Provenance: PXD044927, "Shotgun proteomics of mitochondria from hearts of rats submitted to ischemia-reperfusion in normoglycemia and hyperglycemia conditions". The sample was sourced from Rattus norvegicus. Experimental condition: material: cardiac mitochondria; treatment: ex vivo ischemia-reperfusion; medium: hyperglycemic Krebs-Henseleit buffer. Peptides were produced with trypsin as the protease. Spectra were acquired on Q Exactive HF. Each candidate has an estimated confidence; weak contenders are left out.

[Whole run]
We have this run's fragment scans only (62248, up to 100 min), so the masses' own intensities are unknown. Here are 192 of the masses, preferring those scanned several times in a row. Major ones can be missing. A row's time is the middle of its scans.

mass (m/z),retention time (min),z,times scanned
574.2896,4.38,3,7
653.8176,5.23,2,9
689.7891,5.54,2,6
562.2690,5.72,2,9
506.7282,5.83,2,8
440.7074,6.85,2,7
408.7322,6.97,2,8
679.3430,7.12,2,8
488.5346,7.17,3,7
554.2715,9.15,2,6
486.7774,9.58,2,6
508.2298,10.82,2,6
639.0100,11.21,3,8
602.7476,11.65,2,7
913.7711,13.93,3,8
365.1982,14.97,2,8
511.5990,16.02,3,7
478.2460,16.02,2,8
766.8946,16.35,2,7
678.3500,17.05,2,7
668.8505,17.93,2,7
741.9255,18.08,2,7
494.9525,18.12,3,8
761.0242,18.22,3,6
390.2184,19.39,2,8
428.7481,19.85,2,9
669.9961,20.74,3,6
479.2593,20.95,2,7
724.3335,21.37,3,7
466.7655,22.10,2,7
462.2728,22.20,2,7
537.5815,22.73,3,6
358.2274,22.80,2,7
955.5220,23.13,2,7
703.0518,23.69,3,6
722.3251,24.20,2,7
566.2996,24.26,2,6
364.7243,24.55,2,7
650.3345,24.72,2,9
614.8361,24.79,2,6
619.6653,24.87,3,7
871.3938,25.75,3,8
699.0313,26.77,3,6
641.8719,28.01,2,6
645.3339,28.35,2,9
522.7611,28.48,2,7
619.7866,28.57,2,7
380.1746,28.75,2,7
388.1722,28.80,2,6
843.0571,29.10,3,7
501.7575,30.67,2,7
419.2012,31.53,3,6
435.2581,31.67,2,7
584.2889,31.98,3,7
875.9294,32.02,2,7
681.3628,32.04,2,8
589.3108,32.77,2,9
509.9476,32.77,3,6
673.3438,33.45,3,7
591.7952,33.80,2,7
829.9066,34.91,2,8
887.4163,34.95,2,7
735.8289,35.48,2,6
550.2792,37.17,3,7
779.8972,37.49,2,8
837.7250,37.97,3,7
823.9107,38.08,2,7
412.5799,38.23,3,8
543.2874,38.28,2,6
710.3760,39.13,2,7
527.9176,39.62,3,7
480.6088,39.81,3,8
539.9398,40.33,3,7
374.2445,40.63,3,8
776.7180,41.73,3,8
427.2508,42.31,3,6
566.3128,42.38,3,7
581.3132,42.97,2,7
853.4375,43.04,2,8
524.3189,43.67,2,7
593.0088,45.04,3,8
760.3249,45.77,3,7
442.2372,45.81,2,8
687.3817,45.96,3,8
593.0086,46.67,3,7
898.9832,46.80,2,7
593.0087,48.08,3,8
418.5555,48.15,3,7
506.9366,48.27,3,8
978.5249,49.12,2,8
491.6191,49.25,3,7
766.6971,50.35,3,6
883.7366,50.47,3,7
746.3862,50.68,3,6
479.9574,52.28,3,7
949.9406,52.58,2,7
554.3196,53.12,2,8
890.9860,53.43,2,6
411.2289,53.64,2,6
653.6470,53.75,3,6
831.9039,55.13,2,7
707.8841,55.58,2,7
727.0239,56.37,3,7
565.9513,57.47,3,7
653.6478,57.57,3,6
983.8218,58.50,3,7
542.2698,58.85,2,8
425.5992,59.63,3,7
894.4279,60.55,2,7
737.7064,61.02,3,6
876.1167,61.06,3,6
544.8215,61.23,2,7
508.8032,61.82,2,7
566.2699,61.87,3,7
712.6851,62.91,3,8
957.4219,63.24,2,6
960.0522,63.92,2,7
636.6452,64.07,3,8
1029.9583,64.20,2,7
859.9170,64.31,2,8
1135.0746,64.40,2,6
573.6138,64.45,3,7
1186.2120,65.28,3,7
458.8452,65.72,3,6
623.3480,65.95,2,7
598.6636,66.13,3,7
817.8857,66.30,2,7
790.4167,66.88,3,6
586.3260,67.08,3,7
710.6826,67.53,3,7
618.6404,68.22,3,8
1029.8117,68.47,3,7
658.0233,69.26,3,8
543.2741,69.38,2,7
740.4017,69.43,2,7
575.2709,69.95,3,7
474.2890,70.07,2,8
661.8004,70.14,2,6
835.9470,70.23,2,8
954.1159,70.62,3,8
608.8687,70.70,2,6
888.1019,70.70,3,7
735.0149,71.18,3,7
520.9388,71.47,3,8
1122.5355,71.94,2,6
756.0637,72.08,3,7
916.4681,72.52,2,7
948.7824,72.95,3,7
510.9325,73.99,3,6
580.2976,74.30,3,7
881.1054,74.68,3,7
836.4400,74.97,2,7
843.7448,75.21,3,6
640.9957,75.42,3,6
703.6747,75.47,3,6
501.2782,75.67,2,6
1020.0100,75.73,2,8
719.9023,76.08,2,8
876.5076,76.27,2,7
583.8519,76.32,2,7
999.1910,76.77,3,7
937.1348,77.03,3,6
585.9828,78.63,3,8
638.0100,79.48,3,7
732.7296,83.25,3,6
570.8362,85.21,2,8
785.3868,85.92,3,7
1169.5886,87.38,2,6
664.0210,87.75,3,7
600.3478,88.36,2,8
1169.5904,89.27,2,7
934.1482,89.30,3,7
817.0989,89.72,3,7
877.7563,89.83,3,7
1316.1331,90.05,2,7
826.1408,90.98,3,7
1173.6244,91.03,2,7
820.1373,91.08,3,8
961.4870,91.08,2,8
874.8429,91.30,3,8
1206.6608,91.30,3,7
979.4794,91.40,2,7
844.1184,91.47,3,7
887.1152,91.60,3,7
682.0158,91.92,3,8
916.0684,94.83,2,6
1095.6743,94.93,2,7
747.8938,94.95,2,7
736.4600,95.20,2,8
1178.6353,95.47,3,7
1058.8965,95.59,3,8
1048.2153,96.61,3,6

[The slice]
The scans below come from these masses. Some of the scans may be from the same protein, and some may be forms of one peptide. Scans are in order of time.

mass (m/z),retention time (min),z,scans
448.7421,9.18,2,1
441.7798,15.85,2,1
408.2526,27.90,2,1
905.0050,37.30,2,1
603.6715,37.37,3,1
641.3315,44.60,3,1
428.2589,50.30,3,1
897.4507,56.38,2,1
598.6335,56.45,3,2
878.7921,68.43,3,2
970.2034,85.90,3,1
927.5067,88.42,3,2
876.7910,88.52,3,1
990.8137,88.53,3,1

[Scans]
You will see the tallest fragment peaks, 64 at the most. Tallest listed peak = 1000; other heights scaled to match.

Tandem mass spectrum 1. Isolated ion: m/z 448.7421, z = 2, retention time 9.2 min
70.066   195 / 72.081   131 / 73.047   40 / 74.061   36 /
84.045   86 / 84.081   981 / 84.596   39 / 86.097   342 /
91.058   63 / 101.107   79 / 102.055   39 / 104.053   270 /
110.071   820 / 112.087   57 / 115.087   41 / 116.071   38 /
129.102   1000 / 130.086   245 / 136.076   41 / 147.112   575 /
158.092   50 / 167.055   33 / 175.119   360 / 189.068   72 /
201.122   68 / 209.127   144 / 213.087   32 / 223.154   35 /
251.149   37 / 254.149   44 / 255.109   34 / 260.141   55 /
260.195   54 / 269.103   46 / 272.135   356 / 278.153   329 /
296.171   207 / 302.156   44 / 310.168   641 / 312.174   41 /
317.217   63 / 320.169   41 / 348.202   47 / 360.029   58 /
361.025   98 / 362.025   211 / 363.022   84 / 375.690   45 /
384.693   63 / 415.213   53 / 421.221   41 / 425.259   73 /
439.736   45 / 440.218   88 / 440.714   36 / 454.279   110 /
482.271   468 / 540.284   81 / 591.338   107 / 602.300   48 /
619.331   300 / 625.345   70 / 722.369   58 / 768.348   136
Labelled peaks: 70.066 [Imm-P], 84.081 [Imm-K-NH3], 86.097 [Imm-L/I], 101.107 [Imm-K], 104.053 [Imm-M], 110.071 [Imm-H], 112.087 [Imm-R-NH3], 129.102 [y1-H2O], 130.086 [y1-NH3], 147.112 [y1], 213.087 [int DP], 223.154 [int LH-CO], 251.149 [int LH], 255.109 [b2-NH3], 260.141 [y2-H2O], 272.135 [b2], 278.153 [y2], 310.168 [b5(2+)], 348.202 [int PLH], 375.690 [b6(2+)], 415.213 [y3], 439.736 [precursor-H2O(2+)], 454.279 [a4], 482.271 [b4], 591.338 [a5], 602.300 [b5-NH3], 619.331 [b5], 625.345 [y5], 722.369 [y6-H2O]
Interpretation: RDPLHMK
Probability: 98%

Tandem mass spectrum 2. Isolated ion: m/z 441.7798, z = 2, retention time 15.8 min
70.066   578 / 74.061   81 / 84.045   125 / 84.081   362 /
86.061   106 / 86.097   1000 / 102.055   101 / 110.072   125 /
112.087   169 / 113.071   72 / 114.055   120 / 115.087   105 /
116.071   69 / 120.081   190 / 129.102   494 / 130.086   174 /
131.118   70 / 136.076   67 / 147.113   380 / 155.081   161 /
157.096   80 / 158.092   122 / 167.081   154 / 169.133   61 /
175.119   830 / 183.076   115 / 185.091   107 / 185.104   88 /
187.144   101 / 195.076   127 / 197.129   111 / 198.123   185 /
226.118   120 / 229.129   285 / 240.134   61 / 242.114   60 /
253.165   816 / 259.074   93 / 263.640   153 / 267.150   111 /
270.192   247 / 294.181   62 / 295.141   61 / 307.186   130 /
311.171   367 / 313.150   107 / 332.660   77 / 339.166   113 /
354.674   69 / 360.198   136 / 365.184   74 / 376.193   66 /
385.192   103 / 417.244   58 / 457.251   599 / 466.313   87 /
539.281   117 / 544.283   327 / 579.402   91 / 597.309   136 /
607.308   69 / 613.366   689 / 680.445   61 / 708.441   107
Labelled peaks: 70.066 [Imm-P], 84.045 [Imm-E-H2O], 86.097 [Imm-L/I], 102.055 [Imm-E], 112.087 [Imm-R-NH3], 158.092 [y1-NH3], 175.119 [y1], 253.165 [b2-NH3], 270.192 [b2], 307.186 [y5(2+)], 417.244 [y3], 466.313 [b4], 579.402 [b5], 613.366 [y5], 680.445 [a6], 708.441 [b6]
Interpretation: IRPVIER
Probability: 75%

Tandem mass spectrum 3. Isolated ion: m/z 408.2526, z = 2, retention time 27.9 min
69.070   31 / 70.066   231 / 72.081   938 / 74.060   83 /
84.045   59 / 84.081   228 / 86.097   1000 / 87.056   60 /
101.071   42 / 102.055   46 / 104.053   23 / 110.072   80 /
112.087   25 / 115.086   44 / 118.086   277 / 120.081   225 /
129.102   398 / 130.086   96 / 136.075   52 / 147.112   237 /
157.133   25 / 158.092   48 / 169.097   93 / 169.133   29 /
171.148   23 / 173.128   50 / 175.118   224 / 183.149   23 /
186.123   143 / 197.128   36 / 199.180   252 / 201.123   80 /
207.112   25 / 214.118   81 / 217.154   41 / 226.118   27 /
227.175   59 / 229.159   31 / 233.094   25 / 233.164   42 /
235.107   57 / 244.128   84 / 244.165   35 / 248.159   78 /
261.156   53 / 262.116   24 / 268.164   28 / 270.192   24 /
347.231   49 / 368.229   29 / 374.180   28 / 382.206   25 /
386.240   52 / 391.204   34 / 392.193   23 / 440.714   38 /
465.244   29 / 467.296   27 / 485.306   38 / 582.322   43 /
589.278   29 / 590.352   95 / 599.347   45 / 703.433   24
Labelled peaks: 72.081 [Imm-V], 74.060 [Imm-T], 84.081 [Imm-K-NH3], 87.056 [Imm-N], 118.086 [y1], 169.097 [b2-NH3], 186.123 [b2], 217.154 [y2], 368.229 [b4-H2O], 386.240 [b4], 467.296 [b5-H2O], 485.306 [b5], 582.322 [b6-NH3], 599.347 [b6]
Interpretation: GKTVVNVV
Probability: 98%

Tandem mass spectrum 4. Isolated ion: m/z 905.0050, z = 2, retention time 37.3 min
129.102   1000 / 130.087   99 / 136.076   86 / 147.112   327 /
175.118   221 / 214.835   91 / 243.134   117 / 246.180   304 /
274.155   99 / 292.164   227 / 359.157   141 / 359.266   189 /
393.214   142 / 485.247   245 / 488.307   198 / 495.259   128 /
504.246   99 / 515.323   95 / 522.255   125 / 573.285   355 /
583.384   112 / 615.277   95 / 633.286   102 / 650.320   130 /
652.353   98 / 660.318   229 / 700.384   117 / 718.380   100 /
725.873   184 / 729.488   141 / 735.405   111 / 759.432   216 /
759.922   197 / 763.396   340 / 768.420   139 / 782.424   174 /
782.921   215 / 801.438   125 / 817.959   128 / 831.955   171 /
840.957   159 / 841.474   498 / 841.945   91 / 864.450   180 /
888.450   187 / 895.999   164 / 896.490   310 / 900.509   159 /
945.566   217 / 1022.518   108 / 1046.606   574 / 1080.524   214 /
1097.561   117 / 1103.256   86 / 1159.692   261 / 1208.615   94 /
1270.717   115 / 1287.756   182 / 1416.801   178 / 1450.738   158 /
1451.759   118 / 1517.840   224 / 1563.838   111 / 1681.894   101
Labelled peaks: 129.102 [y1-H2O], 130.087 [y1-NH3], 136.076 [Imm-Y], 147.112 [y1], 243.134 [int LE], 246.180 [y2], 274.155 [b2-H2O], 292.164 [b2], 359.157 [int TEQ], 359.266 [y3], 393.214 [b3], 488.307 [y4], 504.246 [b4-H2O], 522.255 [b4], 583.384 [y5-H2O], 633.286 [b5-NH3], 650.320 [b5], 652.353 [b11-H2O(2+)], 700.384 [y12-NH3(2+)], 725.873 [b12(2+)], 729.488 [y6], 735.405 [a6], 759.432 [y13(2+)], 763.396 [b6], 782.424 [b13(2+)], 782.921 [b13(2+) 13C], 831.955 [b14(2+)], 840.957 [y14(2+)], 864.450 [b7], 895.999 [precursor-H2O(2+)], 896.490 [precursor-NH3(2+)], 945.566 [y8], 1046.606 [y9], 1080.524 [b9], 1159.692 [y10], 1208.615 [b10], 1270.717 [y11-NH3], 1287.756 [y11], 1416.801 [y12], 1450.738 [b12], 1517.840 [y13], 1563.838 [b13]
Interpretation: KYTEQITSEKLELVK
Probability: 99%

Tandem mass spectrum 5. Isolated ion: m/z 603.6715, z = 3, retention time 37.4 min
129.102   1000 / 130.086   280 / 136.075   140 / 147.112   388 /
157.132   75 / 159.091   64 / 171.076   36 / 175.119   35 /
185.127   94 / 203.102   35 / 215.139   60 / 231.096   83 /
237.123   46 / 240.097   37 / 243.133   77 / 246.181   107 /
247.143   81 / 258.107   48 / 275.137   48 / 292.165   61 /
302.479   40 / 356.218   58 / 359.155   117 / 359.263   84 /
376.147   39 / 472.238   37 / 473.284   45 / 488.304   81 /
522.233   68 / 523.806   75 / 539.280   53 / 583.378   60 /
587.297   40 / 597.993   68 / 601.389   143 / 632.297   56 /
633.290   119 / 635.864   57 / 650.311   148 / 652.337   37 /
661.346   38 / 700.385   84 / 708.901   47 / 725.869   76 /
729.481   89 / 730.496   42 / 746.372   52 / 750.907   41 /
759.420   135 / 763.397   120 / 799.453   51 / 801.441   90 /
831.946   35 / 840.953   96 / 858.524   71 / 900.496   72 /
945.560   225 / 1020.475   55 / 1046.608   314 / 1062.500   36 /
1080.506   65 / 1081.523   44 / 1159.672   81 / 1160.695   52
Same neutral mass as scan 4, in a different charge state and at about the same time. Shared peaks include that scan's y3, y4, y6, y8, y9, y10, y13(2+) and y14(2+).
Labelled peaks: 129.102 [y1-H2O], 130.086 [y1-NH3], 136.075 [Imm-Y], 147.112 [y1], 203.102 [int TE-CO], 215.139 [int IT], 231.096 [int TE], 240.097 [int EQ-H2O], 243.133 [int LE], 246.181 [y2], 258.107 [int EQ], 275.137 [b2-NH3], 292.165 [b2], 356.218 [int LEL], 359.155 [int TEQ], 359.263 [y3], 472.238 [int TEQI], 473.284 [y8(2+)], 488.304 [y4], 523.806 [y9(2+)], 583.378 [y5-H2O], 597.993 [precursor-NH3(3+)], 601.389 [y5], 632.297 [b5-H2O], 633.290 [b5-NH3], 635.864 [y11-NH3(2+)], 650.311 [b5], 652.337 [b11-H2O(2+)], 661.346 [b11(2+)], 700.385 [y12-NH3(2+)], 708.901 [y12(2+)], 725.869 [b12(2+)], 729.481 [y6], 746.372 [b6-NH3], 750.907 [y13-NH3(2+)], 759.420 [y13(2+)], 763.397 [b6], 831.946 [b14(2+)], 840.953 [y14(2+)], 858.524 [y7], 945.560 [y8], 1046.608 [y9], 1062.500 [b9-H2O], 1080.506 [b9], 1159.672 [y10]
Interpretation: KYTEQITSEKLELVK
Probability: 99%

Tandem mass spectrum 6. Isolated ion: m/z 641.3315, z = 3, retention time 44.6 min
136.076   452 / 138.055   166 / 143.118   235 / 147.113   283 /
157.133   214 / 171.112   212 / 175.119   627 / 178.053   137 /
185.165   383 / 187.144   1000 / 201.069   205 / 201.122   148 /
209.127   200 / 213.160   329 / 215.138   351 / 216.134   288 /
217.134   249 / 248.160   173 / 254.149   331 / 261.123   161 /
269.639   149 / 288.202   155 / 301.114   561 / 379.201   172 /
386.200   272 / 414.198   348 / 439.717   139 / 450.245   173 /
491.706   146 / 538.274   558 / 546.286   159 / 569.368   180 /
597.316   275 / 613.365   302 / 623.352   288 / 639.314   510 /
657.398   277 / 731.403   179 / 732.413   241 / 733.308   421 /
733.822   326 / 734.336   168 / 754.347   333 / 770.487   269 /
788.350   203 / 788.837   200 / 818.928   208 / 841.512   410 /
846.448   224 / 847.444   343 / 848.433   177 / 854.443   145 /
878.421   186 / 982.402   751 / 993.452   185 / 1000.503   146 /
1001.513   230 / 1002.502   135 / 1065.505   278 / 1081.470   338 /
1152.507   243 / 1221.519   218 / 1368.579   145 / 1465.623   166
Labelled peaks: 175.119 [y1], 261.123 [y4-NH3(2+)], 269.639 [y4(2+)], 491.706 [y7(2+)], 538.274 [y4], 639.314 [y5], 657.398 [b7], 754.347 [y6], 841.512 [b9], 982.402 [y7], 1081.470 [y8], 1152.507 [y9]
Interpretation: KTTGLVGLAVC(nem)DTPHER
Probability: 99%

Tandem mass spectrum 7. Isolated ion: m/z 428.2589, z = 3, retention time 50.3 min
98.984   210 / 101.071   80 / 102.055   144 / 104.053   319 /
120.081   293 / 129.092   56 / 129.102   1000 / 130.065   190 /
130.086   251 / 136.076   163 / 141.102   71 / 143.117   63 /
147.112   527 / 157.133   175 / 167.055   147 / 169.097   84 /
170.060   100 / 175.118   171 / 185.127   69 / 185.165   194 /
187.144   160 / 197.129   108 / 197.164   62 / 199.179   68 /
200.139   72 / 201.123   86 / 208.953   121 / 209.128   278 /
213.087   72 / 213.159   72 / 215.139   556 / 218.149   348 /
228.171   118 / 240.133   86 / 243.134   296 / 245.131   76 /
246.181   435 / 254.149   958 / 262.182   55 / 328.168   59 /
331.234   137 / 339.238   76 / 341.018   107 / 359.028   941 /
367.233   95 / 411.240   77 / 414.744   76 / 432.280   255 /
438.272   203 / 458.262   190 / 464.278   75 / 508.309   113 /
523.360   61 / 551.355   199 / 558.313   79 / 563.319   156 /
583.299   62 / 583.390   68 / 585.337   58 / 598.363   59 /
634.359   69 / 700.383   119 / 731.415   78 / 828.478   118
Labelled peaks: 102.055 [Imm-E], 129.102 [y1-H2O], 130.086 [y1-NH3], 147.112 [y1], 215.139 [a2], 228.171 [y2-H2O], 243.134 [b2], 246.181 [y2], 414.744 [y7(2+)], 458.262 [y4], 464.278 [y8(2+)], 583.390 [b5], 585.337 [y10(2+)], 700.383 [y6], 828.478 [y7]
Interpretation: LELVKLEPDVK
Probability: 99%

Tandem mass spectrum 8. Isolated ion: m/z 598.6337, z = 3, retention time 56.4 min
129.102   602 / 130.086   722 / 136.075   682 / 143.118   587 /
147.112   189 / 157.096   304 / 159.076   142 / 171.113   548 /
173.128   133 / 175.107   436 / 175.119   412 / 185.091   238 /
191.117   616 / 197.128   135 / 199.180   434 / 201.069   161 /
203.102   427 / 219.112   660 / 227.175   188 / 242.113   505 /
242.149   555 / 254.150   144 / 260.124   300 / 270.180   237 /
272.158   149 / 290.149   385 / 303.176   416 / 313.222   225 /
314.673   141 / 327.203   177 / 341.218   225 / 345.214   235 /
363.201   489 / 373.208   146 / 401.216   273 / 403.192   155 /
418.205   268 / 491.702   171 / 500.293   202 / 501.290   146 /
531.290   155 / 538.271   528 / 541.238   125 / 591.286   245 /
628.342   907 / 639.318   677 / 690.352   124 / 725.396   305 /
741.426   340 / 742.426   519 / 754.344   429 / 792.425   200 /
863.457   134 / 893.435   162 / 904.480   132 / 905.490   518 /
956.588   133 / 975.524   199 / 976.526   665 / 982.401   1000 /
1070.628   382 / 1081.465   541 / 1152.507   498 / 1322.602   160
Against scan 6, this peptide measures about 128.09 Da lighter. Recurring here: that scan's y1, y4, y5, y6, y7, y7(2+), y8 and y9.
Labelled peaks: 175.107 [a2], 175.119 [y1], 185.091 [b2-H2O], 203.102 [b2], 242.113 [b3-H2O], 242.149 [int GLA], 254.150 [int TGL-H2O], 260.124 [b3], 270.180 [int GLV], 272.158 [int TGL], 327.203 [int GLVG], 341.218 [int VGLA], 345.214 [a4], 373.208 [b4], 491.702 [y7(2+)], 538.271 [y4], 541.238 [y8(2+)], 639.318 [y5], 754.344 [y6], 982.401 [y7], 1081.465 [y8], 1152.507 [y9], 1322.602 [y11]
Interpretation: TTGLVGLAVC(nem)DTPHER
Probability: 99%

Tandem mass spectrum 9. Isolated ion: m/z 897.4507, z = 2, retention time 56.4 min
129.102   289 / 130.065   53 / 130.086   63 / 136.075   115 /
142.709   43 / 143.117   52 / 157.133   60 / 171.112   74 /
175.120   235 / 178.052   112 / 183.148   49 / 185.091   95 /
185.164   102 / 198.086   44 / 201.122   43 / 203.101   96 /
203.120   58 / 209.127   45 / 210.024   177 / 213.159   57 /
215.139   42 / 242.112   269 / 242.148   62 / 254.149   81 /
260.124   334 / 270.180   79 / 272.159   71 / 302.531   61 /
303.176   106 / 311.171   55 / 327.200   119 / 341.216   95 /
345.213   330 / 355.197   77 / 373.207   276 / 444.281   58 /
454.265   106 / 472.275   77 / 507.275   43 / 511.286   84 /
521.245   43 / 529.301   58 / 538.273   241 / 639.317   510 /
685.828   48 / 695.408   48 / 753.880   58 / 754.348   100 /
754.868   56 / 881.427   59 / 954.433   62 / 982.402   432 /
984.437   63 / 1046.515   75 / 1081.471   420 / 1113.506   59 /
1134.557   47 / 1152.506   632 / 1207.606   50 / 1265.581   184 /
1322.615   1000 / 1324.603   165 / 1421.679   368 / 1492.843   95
The same neutral mass as scan 8, in a different charge state and at about the same time. The peaks in common include that scan's y1, y4, y5, y6, y7, y8, y9 and y11.
Labelled peaks: 143.117 [int GL-CO], 171.112 [int GL], 175.120 [y1], 185.091 [b2-H2O], 185.164 [int LV-CO], 203.101 [b2], 213.159 [int LV], 242.112 [b3-H2O], 242.148 [int GLA], 254.149 [int TGL-H2O], 260.124 [b3], 270.180 [int GLV], 272.159 [int TGL], 327.200 [int GLVG], 341.216 [int VGLA], 345.213 [a4], 355.197 [b4-H2O], 373.207 [b4], 444.281 [a5], 454.265 [b5-H2O], 472.275 [b5], 511.286 [b6-H2O], 521.245 [y4-NH3], 529.301 [b6], 538.273 [y4], 639.317 [y5], 695.408 [b8-H2O], 754.348 [y6], 982.402 [y7], 1081.471 [y8], 1152.506 [y9], 1265.581 [y10], 1322.615 [y11], 1421.679 [y12]
Interpretation: TTGLVGLAVC(nem)DTPHER
Probability: 99%

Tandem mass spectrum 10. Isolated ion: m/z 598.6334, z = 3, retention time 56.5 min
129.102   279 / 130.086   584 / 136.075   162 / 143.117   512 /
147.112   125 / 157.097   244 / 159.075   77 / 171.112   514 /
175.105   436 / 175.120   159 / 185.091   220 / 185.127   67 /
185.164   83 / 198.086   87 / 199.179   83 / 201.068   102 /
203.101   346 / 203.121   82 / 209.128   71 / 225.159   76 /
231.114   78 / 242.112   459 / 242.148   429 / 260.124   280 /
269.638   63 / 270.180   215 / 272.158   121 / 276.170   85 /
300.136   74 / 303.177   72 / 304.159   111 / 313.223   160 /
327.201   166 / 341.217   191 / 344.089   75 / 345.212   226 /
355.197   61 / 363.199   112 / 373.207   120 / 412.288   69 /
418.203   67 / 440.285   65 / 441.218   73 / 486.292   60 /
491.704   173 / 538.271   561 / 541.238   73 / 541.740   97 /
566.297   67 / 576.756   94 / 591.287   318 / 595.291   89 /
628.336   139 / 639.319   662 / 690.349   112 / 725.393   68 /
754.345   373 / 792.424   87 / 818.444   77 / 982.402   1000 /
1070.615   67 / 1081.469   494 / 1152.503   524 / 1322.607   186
The same precursor as scan 8 and at about the same time. The peaks in common include that scan's y5, y6, y7, y7(2+), y8, y8(2+), y9 and y11.
Labelled peaks: 129.102 [int VG-CO], 143.117 [int GL-CO], 157.097 [int VG], 159.075 [int TG], 171.112 [int GL], 175.105 [a2], 175.120 [y1], 185.091 [b2-H2O], 185.127 [int LA], 203.101 [b2], 242.112 [b3-H2O], 242.148 [int GLA], 260.124 [b3], 269.638 [y4(2+)], 270.180 [int GLV], 272.158 [int TGL], 304.159 [y2], 327.201 [int GLVG], 341.217 [int VGLA], 344.089 [int C(nem)D], 345.212 [a4], 355.197 [b4-H2O], 373.207 [b4], 441.218 [y3], 491.704 [y7(2+)], 538.271 [y4], 541.238 [y8(2+)], 541.740 [y8(2+) 13C], 576.756 [y9(2+)], 639.319 [y5], 754.345 [y6], 982.402 [y7], 1081.469 [y8], 1152.503 [y9], 1322.607 [y11]
Interpretation: TTGLVGLAVC(nem)DTPHER
Probability: 99%

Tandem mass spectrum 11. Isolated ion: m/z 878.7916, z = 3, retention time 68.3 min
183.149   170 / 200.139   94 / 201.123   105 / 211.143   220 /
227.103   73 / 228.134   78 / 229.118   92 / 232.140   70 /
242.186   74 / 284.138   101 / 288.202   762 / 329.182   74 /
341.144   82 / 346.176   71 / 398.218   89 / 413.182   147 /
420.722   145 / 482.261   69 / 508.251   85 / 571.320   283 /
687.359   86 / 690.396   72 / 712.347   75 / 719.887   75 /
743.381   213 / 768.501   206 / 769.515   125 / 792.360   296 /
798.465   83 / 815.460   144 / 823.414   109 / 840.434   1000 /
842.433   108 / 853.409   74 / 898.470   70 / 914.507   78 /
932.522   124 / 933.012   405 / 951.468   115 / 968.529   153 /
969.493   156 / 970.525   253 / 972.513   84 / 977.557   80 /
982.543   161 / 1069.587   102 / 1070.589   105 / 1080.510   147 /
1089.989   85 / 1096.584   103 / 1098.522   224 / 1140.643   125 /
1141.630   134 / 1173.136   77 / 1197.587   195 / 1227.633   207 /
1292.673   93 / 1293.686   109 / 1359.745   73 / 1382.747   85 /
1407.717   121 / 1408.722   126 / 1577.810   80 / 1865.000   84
Labelled peaks: 413.182 [int PWE], 420.722 [y7(2+)], 508.251 [int PPANQ], 687.359 [b5], 743.381 [y6], 815.460 [b6], 823.414 [y7-NH3], 840.434 [y7], 853.409 [y14-NH3(2+)], 951.468 [y8-H2O], 1080.510 [y9-H2O], 1098.522 [y9], 1197.587 [y10], 1227.633 [b9], 1292.673 [y11-H2O], 1293.686 [y11-H2O 13C], 1407.717 [y12], 1408.722 [y12 13C]
Interpretation: KMLQWKPWEPLVEEPPANQWK
Probability: 90%

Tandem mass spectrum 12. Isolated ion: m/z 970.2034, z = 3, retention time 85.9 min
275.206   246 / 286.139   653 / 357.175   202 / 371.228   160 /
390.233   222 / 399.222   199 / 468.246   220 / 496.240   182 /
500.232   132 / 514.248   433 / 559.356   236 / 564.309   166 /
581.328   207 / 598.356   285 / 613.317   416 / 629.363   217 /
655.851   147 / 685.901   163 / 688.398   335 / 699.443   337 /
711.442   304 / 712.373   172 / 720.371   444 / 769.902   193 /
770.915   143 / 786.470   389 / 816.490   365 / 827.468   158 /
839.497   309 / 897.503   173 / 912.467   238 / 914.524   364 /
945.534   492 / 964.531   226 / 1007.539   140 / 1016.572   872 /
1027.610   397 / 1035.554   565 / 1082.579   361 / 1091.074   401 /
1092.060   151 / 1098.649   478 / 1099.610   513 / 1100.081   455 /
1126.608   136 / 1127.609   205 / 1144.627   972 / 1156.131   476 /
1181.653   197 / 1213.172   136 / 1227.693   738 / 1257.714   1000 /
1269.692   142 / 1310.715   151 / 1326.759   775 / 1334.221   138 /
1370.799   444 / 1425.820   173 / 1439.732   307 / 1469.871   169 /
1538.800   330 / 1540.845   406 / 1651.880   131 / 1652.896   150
Labelled peaks: 286.139 [int GEV], 357.175 [int LEN], 371.228 [b3], 468.246 [b4-NH3], 559.356 [y5], 564.309 [y10-NH3(2+)], 581.328 [b5-NH3], 598.356 [b5], 629.363 [y11(2+)], 655.851 [b12(2+)], 685.901 [y12(2+)], 688.398 [y6], 711.442 [b6], 720.371 [b13(2+)], 769.902 [b14(2+)], 816.490 [y7], 839.497 [b7], 945.534 [y8], 964.531 [precursor-NH3(3+)], 1016.572 [y9], 1035.554 [y19(2+)], 1082.579 [b10], 1091.074 [y20-NH3(2+)], 1126.608 [y10-H2O], 1127.609 [y10-NH3], 1144.627 [y10], 1156.131 [y21(2+)], 1181.653 [b11], 1257.714 [y11], 1269.692 [y23(2+)], 1334.221 [y24(2+)], 1370.799 [y12], 1439.732 [b13], 1469.871 [y13], 1538.800 [b14], 1651.880 [b15], 1652.896 [b15 13C]
Interpretation: KLENLLQGGEVEEVILQAEKELSLAR
Probability: 99%

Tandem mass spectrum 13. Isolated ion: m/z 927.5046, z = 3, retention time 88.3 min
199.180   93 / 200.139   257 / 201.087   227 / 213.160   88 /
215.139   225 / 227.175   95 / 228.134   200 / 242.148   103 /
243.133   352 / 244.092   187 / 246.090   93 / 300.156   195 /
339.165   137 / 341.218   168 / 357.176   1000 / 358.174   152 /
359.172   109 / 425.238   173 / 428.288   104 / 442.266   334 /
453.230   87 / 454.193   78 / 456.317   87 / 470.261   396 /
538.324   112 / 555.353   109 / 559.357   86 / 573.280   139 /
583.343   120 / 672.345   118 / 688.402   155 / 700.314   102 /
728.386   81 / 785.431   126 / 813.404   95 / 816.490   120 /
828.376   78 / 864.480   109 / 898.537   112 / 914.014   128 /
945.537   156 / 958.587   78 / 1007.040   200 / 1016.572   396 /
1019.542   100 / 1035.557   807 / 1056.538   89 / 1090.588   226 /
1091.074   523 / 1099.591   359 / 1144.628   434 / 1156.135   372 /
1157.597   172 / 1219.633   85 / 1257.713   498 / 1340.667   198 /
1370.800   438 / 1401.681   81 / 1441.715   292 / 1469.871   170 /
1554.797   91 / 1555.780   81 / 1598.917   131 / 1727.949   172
Against scan 12, this peptide measures about 128.10 Da lighter. The peaks in common include that scan's y8, y9, y10, y11, y12, y13, y19(2+) and y21(2+). Shifted by that mass: scan 12's b3 to 243.133 (b2 here), b5 to 470.261 (b4 here), b6 to 583.343 (b5 here).
Labelled peaks: 199.180 [int LL-CO], 200.139 [int NL-CO], 201.087 [int AE], 213.160 [int VI], 215.139 [a2], 227.175 [int LL], 228.134 [int NL], 242.148 [int LQ], 243.133 [b2], 244.092 [int EN], 339.165 [b3-H2O], 341.218 [int NLL], 357.176 [b3], 442.266 [a4], 453.230 [b4-NH3], 470.261 [b4], 555.353 [a5], 559.357 [y5], 583.343 [b5], 688.402 [y6], 816.490 [y7], 864.480 [y15(2+)], 914.014 [y16(2+)], 945.537 [y8], 1007.040 [y18(2+)], 1016.572 [y9], 1035.557 [y19(2+)], 1090.588 [y20-H2O(2+)], 1091.074 [y20-NH3(2+)], 1099.591 [y20(2+)], 1144.628 [y10], 1156.135 [y21(2+)], 1257.713 [y11], 1370.800 [y12], 1469.871 [y13], 1598.917 [y14], 1727.949 [y15]
Interpretation: LENLLQGGEVEEVILQAEKELSLAR
Probability: 99%

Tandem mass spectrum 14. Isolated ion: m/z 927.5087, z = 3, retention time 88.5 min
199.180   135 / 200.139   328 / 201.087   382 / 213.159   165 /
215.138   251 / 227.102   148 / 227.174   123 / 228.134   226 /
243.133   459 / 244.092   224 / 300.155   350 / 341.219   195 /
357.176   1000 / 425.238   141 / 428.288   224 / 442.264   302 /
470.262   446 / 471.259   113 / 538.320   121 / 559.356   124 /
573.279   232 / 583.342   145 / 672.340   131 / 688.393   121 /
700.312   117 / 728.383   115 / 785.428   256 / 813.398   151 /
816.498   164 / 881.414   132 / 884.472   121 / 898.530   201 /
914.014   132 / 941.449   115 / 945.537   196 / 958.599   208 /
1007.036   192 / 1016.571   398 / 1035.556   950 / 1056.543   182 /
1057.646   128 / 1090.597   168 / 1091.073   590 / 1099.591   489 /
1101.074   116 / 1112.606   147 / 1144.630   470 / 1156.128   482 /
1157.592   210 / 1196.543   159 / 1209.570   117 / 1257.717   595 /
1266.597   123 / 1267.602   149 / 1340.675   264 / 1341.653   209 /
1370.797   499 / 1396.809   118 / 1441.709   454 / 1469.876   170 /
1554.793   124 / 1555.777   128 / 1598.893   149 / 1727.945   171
The same precursor as scan 13 and at about the same time. Shared peaks include scan 13's y13, y14, y15, y16(2+), y18(2+), y19(2+), y20(2+) and y21(2+).
Labelled peaks: 199.180 [int LL-CO], 200.139 [int NL-CO], 201.087 [int AE], 213.159 [int VI], 215.138 [a2], 227.174 [int LL], 228.134 [int NL], 243.133 [b2], 244.092 [int EN], 341.219 [int NLL], 357.176 [b3], 442.264 [a4], 470.262 [b4], 559.356 [y5], 583.342 [b5], 688.393 [y6], 816.498 [y7], 914.014 [y16(2+)], 945.537 [y8], 1007.036 [y18(2+)], 1016.571 [y9], 1035.556 [y19(2+)], 1090.597 [y20-H2O(2+)], 1091.073 [y20-NH3(2+)], 1099.591 [y20(2+)], 1144.630 [y10], 1156.128 [y21(2+)], 1257.717 [y11], 1370.797 [y12], 1469.876 [y13], 1598.893 [y14], 1727.945 [y15]
Interpretation: LENLLQGGEVEEVILQAEKELSLAR
Probability: 99%

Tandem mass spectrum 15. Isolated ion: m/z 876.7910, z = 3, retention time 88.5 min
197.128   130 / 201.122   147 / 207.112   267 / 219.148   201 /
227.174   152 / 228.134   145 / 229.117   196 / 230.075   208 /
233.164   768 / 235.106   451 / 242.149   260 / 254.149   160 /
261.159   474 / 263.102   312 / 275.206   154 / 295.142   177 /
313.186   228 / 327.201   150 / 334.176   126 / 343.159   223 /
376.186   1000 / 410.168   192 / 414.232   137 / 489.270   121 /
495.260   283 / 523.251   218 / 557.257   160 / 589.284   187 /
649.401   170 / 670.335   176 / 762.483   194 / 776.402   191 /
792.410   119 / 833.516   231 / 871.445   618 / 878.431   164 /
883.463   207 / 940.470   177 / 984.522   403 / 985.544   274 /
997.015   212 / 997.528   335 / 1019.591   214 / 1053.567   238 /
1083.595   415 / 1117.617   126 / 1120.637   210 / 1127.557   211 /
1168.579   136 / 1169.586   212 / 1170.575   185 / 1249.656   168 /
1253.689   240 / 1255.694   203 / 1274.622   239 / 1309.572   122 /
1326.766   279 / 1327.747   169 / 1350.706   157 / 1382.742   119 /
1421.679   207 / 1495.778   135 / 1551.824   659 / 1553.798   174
Labelled peaks: 233.164 [a2], 261.159 [b2], 275.206 [y2], 343.159 [int LDN], 376.186 [b3], 410.168 [int FDF], 489.270 [int DFIL], 495.260 [a4], 523.251 [b4], 649.401 [y5], 762.483 [y6], 776.402 [y14(2+)], 833.516 [y7], 940.470 [y17(2+)], 997.015 [y18(2+)], 1019.591 [y8], 1053.567 [y19(2+)], 1120.637 [y9], 1350.706 [y11], 1551.824 [y14]
Interpretation: LFDFILDNVGGSTETWALNFLKK
Probability: 90%

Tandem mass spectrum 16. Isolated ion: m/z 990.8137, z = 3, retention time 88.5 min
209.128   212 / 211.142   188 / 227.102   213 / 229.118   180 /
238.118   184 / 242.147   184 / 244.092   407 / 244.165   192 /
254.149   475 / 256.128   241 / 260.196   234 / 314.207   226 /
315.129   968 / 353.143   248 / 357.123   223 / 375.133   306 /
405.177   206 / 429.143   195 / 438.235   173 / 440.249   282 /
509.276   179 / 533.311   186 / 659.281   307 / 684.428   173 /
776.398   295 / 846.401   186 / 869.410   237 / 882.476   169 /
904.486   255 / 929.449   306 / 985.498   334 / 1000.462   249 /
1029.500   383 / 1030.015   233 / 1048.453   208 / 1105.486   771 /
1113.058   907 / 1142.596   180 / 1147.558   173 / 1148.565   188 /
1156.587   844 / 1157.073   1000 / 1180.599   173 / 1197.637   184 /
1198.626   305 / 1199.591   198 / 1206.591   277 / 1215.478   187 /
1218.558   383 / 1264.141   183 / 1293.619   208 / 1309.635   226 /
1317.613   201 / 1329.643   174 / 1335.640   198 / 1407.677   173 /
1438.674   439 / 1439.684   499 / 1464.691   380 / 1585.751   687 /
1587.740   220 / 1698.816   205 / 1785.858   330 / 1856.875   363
Labelled peaks: 238.118 [int SPA-H2O], 256.128 [int SPA], 260.196 [y2], 314.207 [y3-NH3], 315.129 [b3], 357.123 [int NEM-H2O], 375.133 [int NEM], 429.143 [b4-NH3], 440.249 [int PASLA], 533.311 [y5], 659.281 [b6], 776.398 [y7], 904.486 [y8], 985.498 [y17(2+)], 1113.058 [y20(2+)], 1147.558 [y21-H2O(2+)], 1156.587 [y21(2+)], 1180.599 [y10], 1309.635 [y11], 1438.674 [y12], 1439.684 [y12 13C], 1585.751 [y13], 1698.816 [y14], 1785.858 [y15], 1856.875 [y16]
Interpretation: ANEMNVSPASLASLFEEEFKQDMAALK
Probability: 99%

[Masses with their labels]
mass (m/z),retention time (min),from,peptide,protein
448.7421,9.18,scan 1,RDPLHMK,Rtn4ip1
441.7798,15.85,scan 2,IRPVIER (uncertain),"Rtn4ip1, if the peptide is right"
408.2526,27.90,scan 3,GKTVVNVV,Rtn4ip1
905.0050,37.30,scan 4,KYTEQITSEKLELVK,Ndufa5
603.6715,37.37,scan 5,KYTEQITSEKLELVK,Ndufa5
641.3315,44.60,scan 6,KTTGLVGLAVC(nem)DTPHER,Ndufa5
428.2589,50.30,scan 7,LELVKLEPDVK,Ndufa5
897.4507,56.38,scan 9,TTGLVGLAVC(nem)DTPHER,Ndufa5
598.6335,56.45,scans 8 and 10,TTGLVGLAVC(nem)DTPHER,Ndufa5
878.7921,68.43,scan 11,KMLQWKPWEPLVEEPPANQWK,Ndufa5
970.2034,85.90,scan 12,KLENLLQGGEVEEVILQAEKELSLAR,Ndufa5
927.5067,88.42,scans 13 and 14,LENLLQGGEVEEVILQAEKELSLAR,Ndufa5
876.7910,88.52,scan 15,LFDFILDNVGGSTETWALNFLKK,Rtn4ip1
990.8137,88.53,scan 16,ANEMNVSPASLASLFEEEFKQDMAALK,Cars2

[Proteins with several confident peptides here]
- Scans 1, 3 and 15: 3 peptides of Reticulon 4 interacting protein 1 (Rtn4ip1, A0ABK0L383). These scans cover residues 116-122, 282-304 and 402-409 of its 409 residues. Scan 2 may belong here too.
- Scans 4, 5, 6, 7, 8, 9, 10, 11, 12, 13 and 14: 7 peptides of NADH dehydrogenase [ubiquinone] 1 alpha subcomplex subunit 5 (Ndufa5, Q63362). These scans cover residues 7-23 and 46-113 of its 116 residues.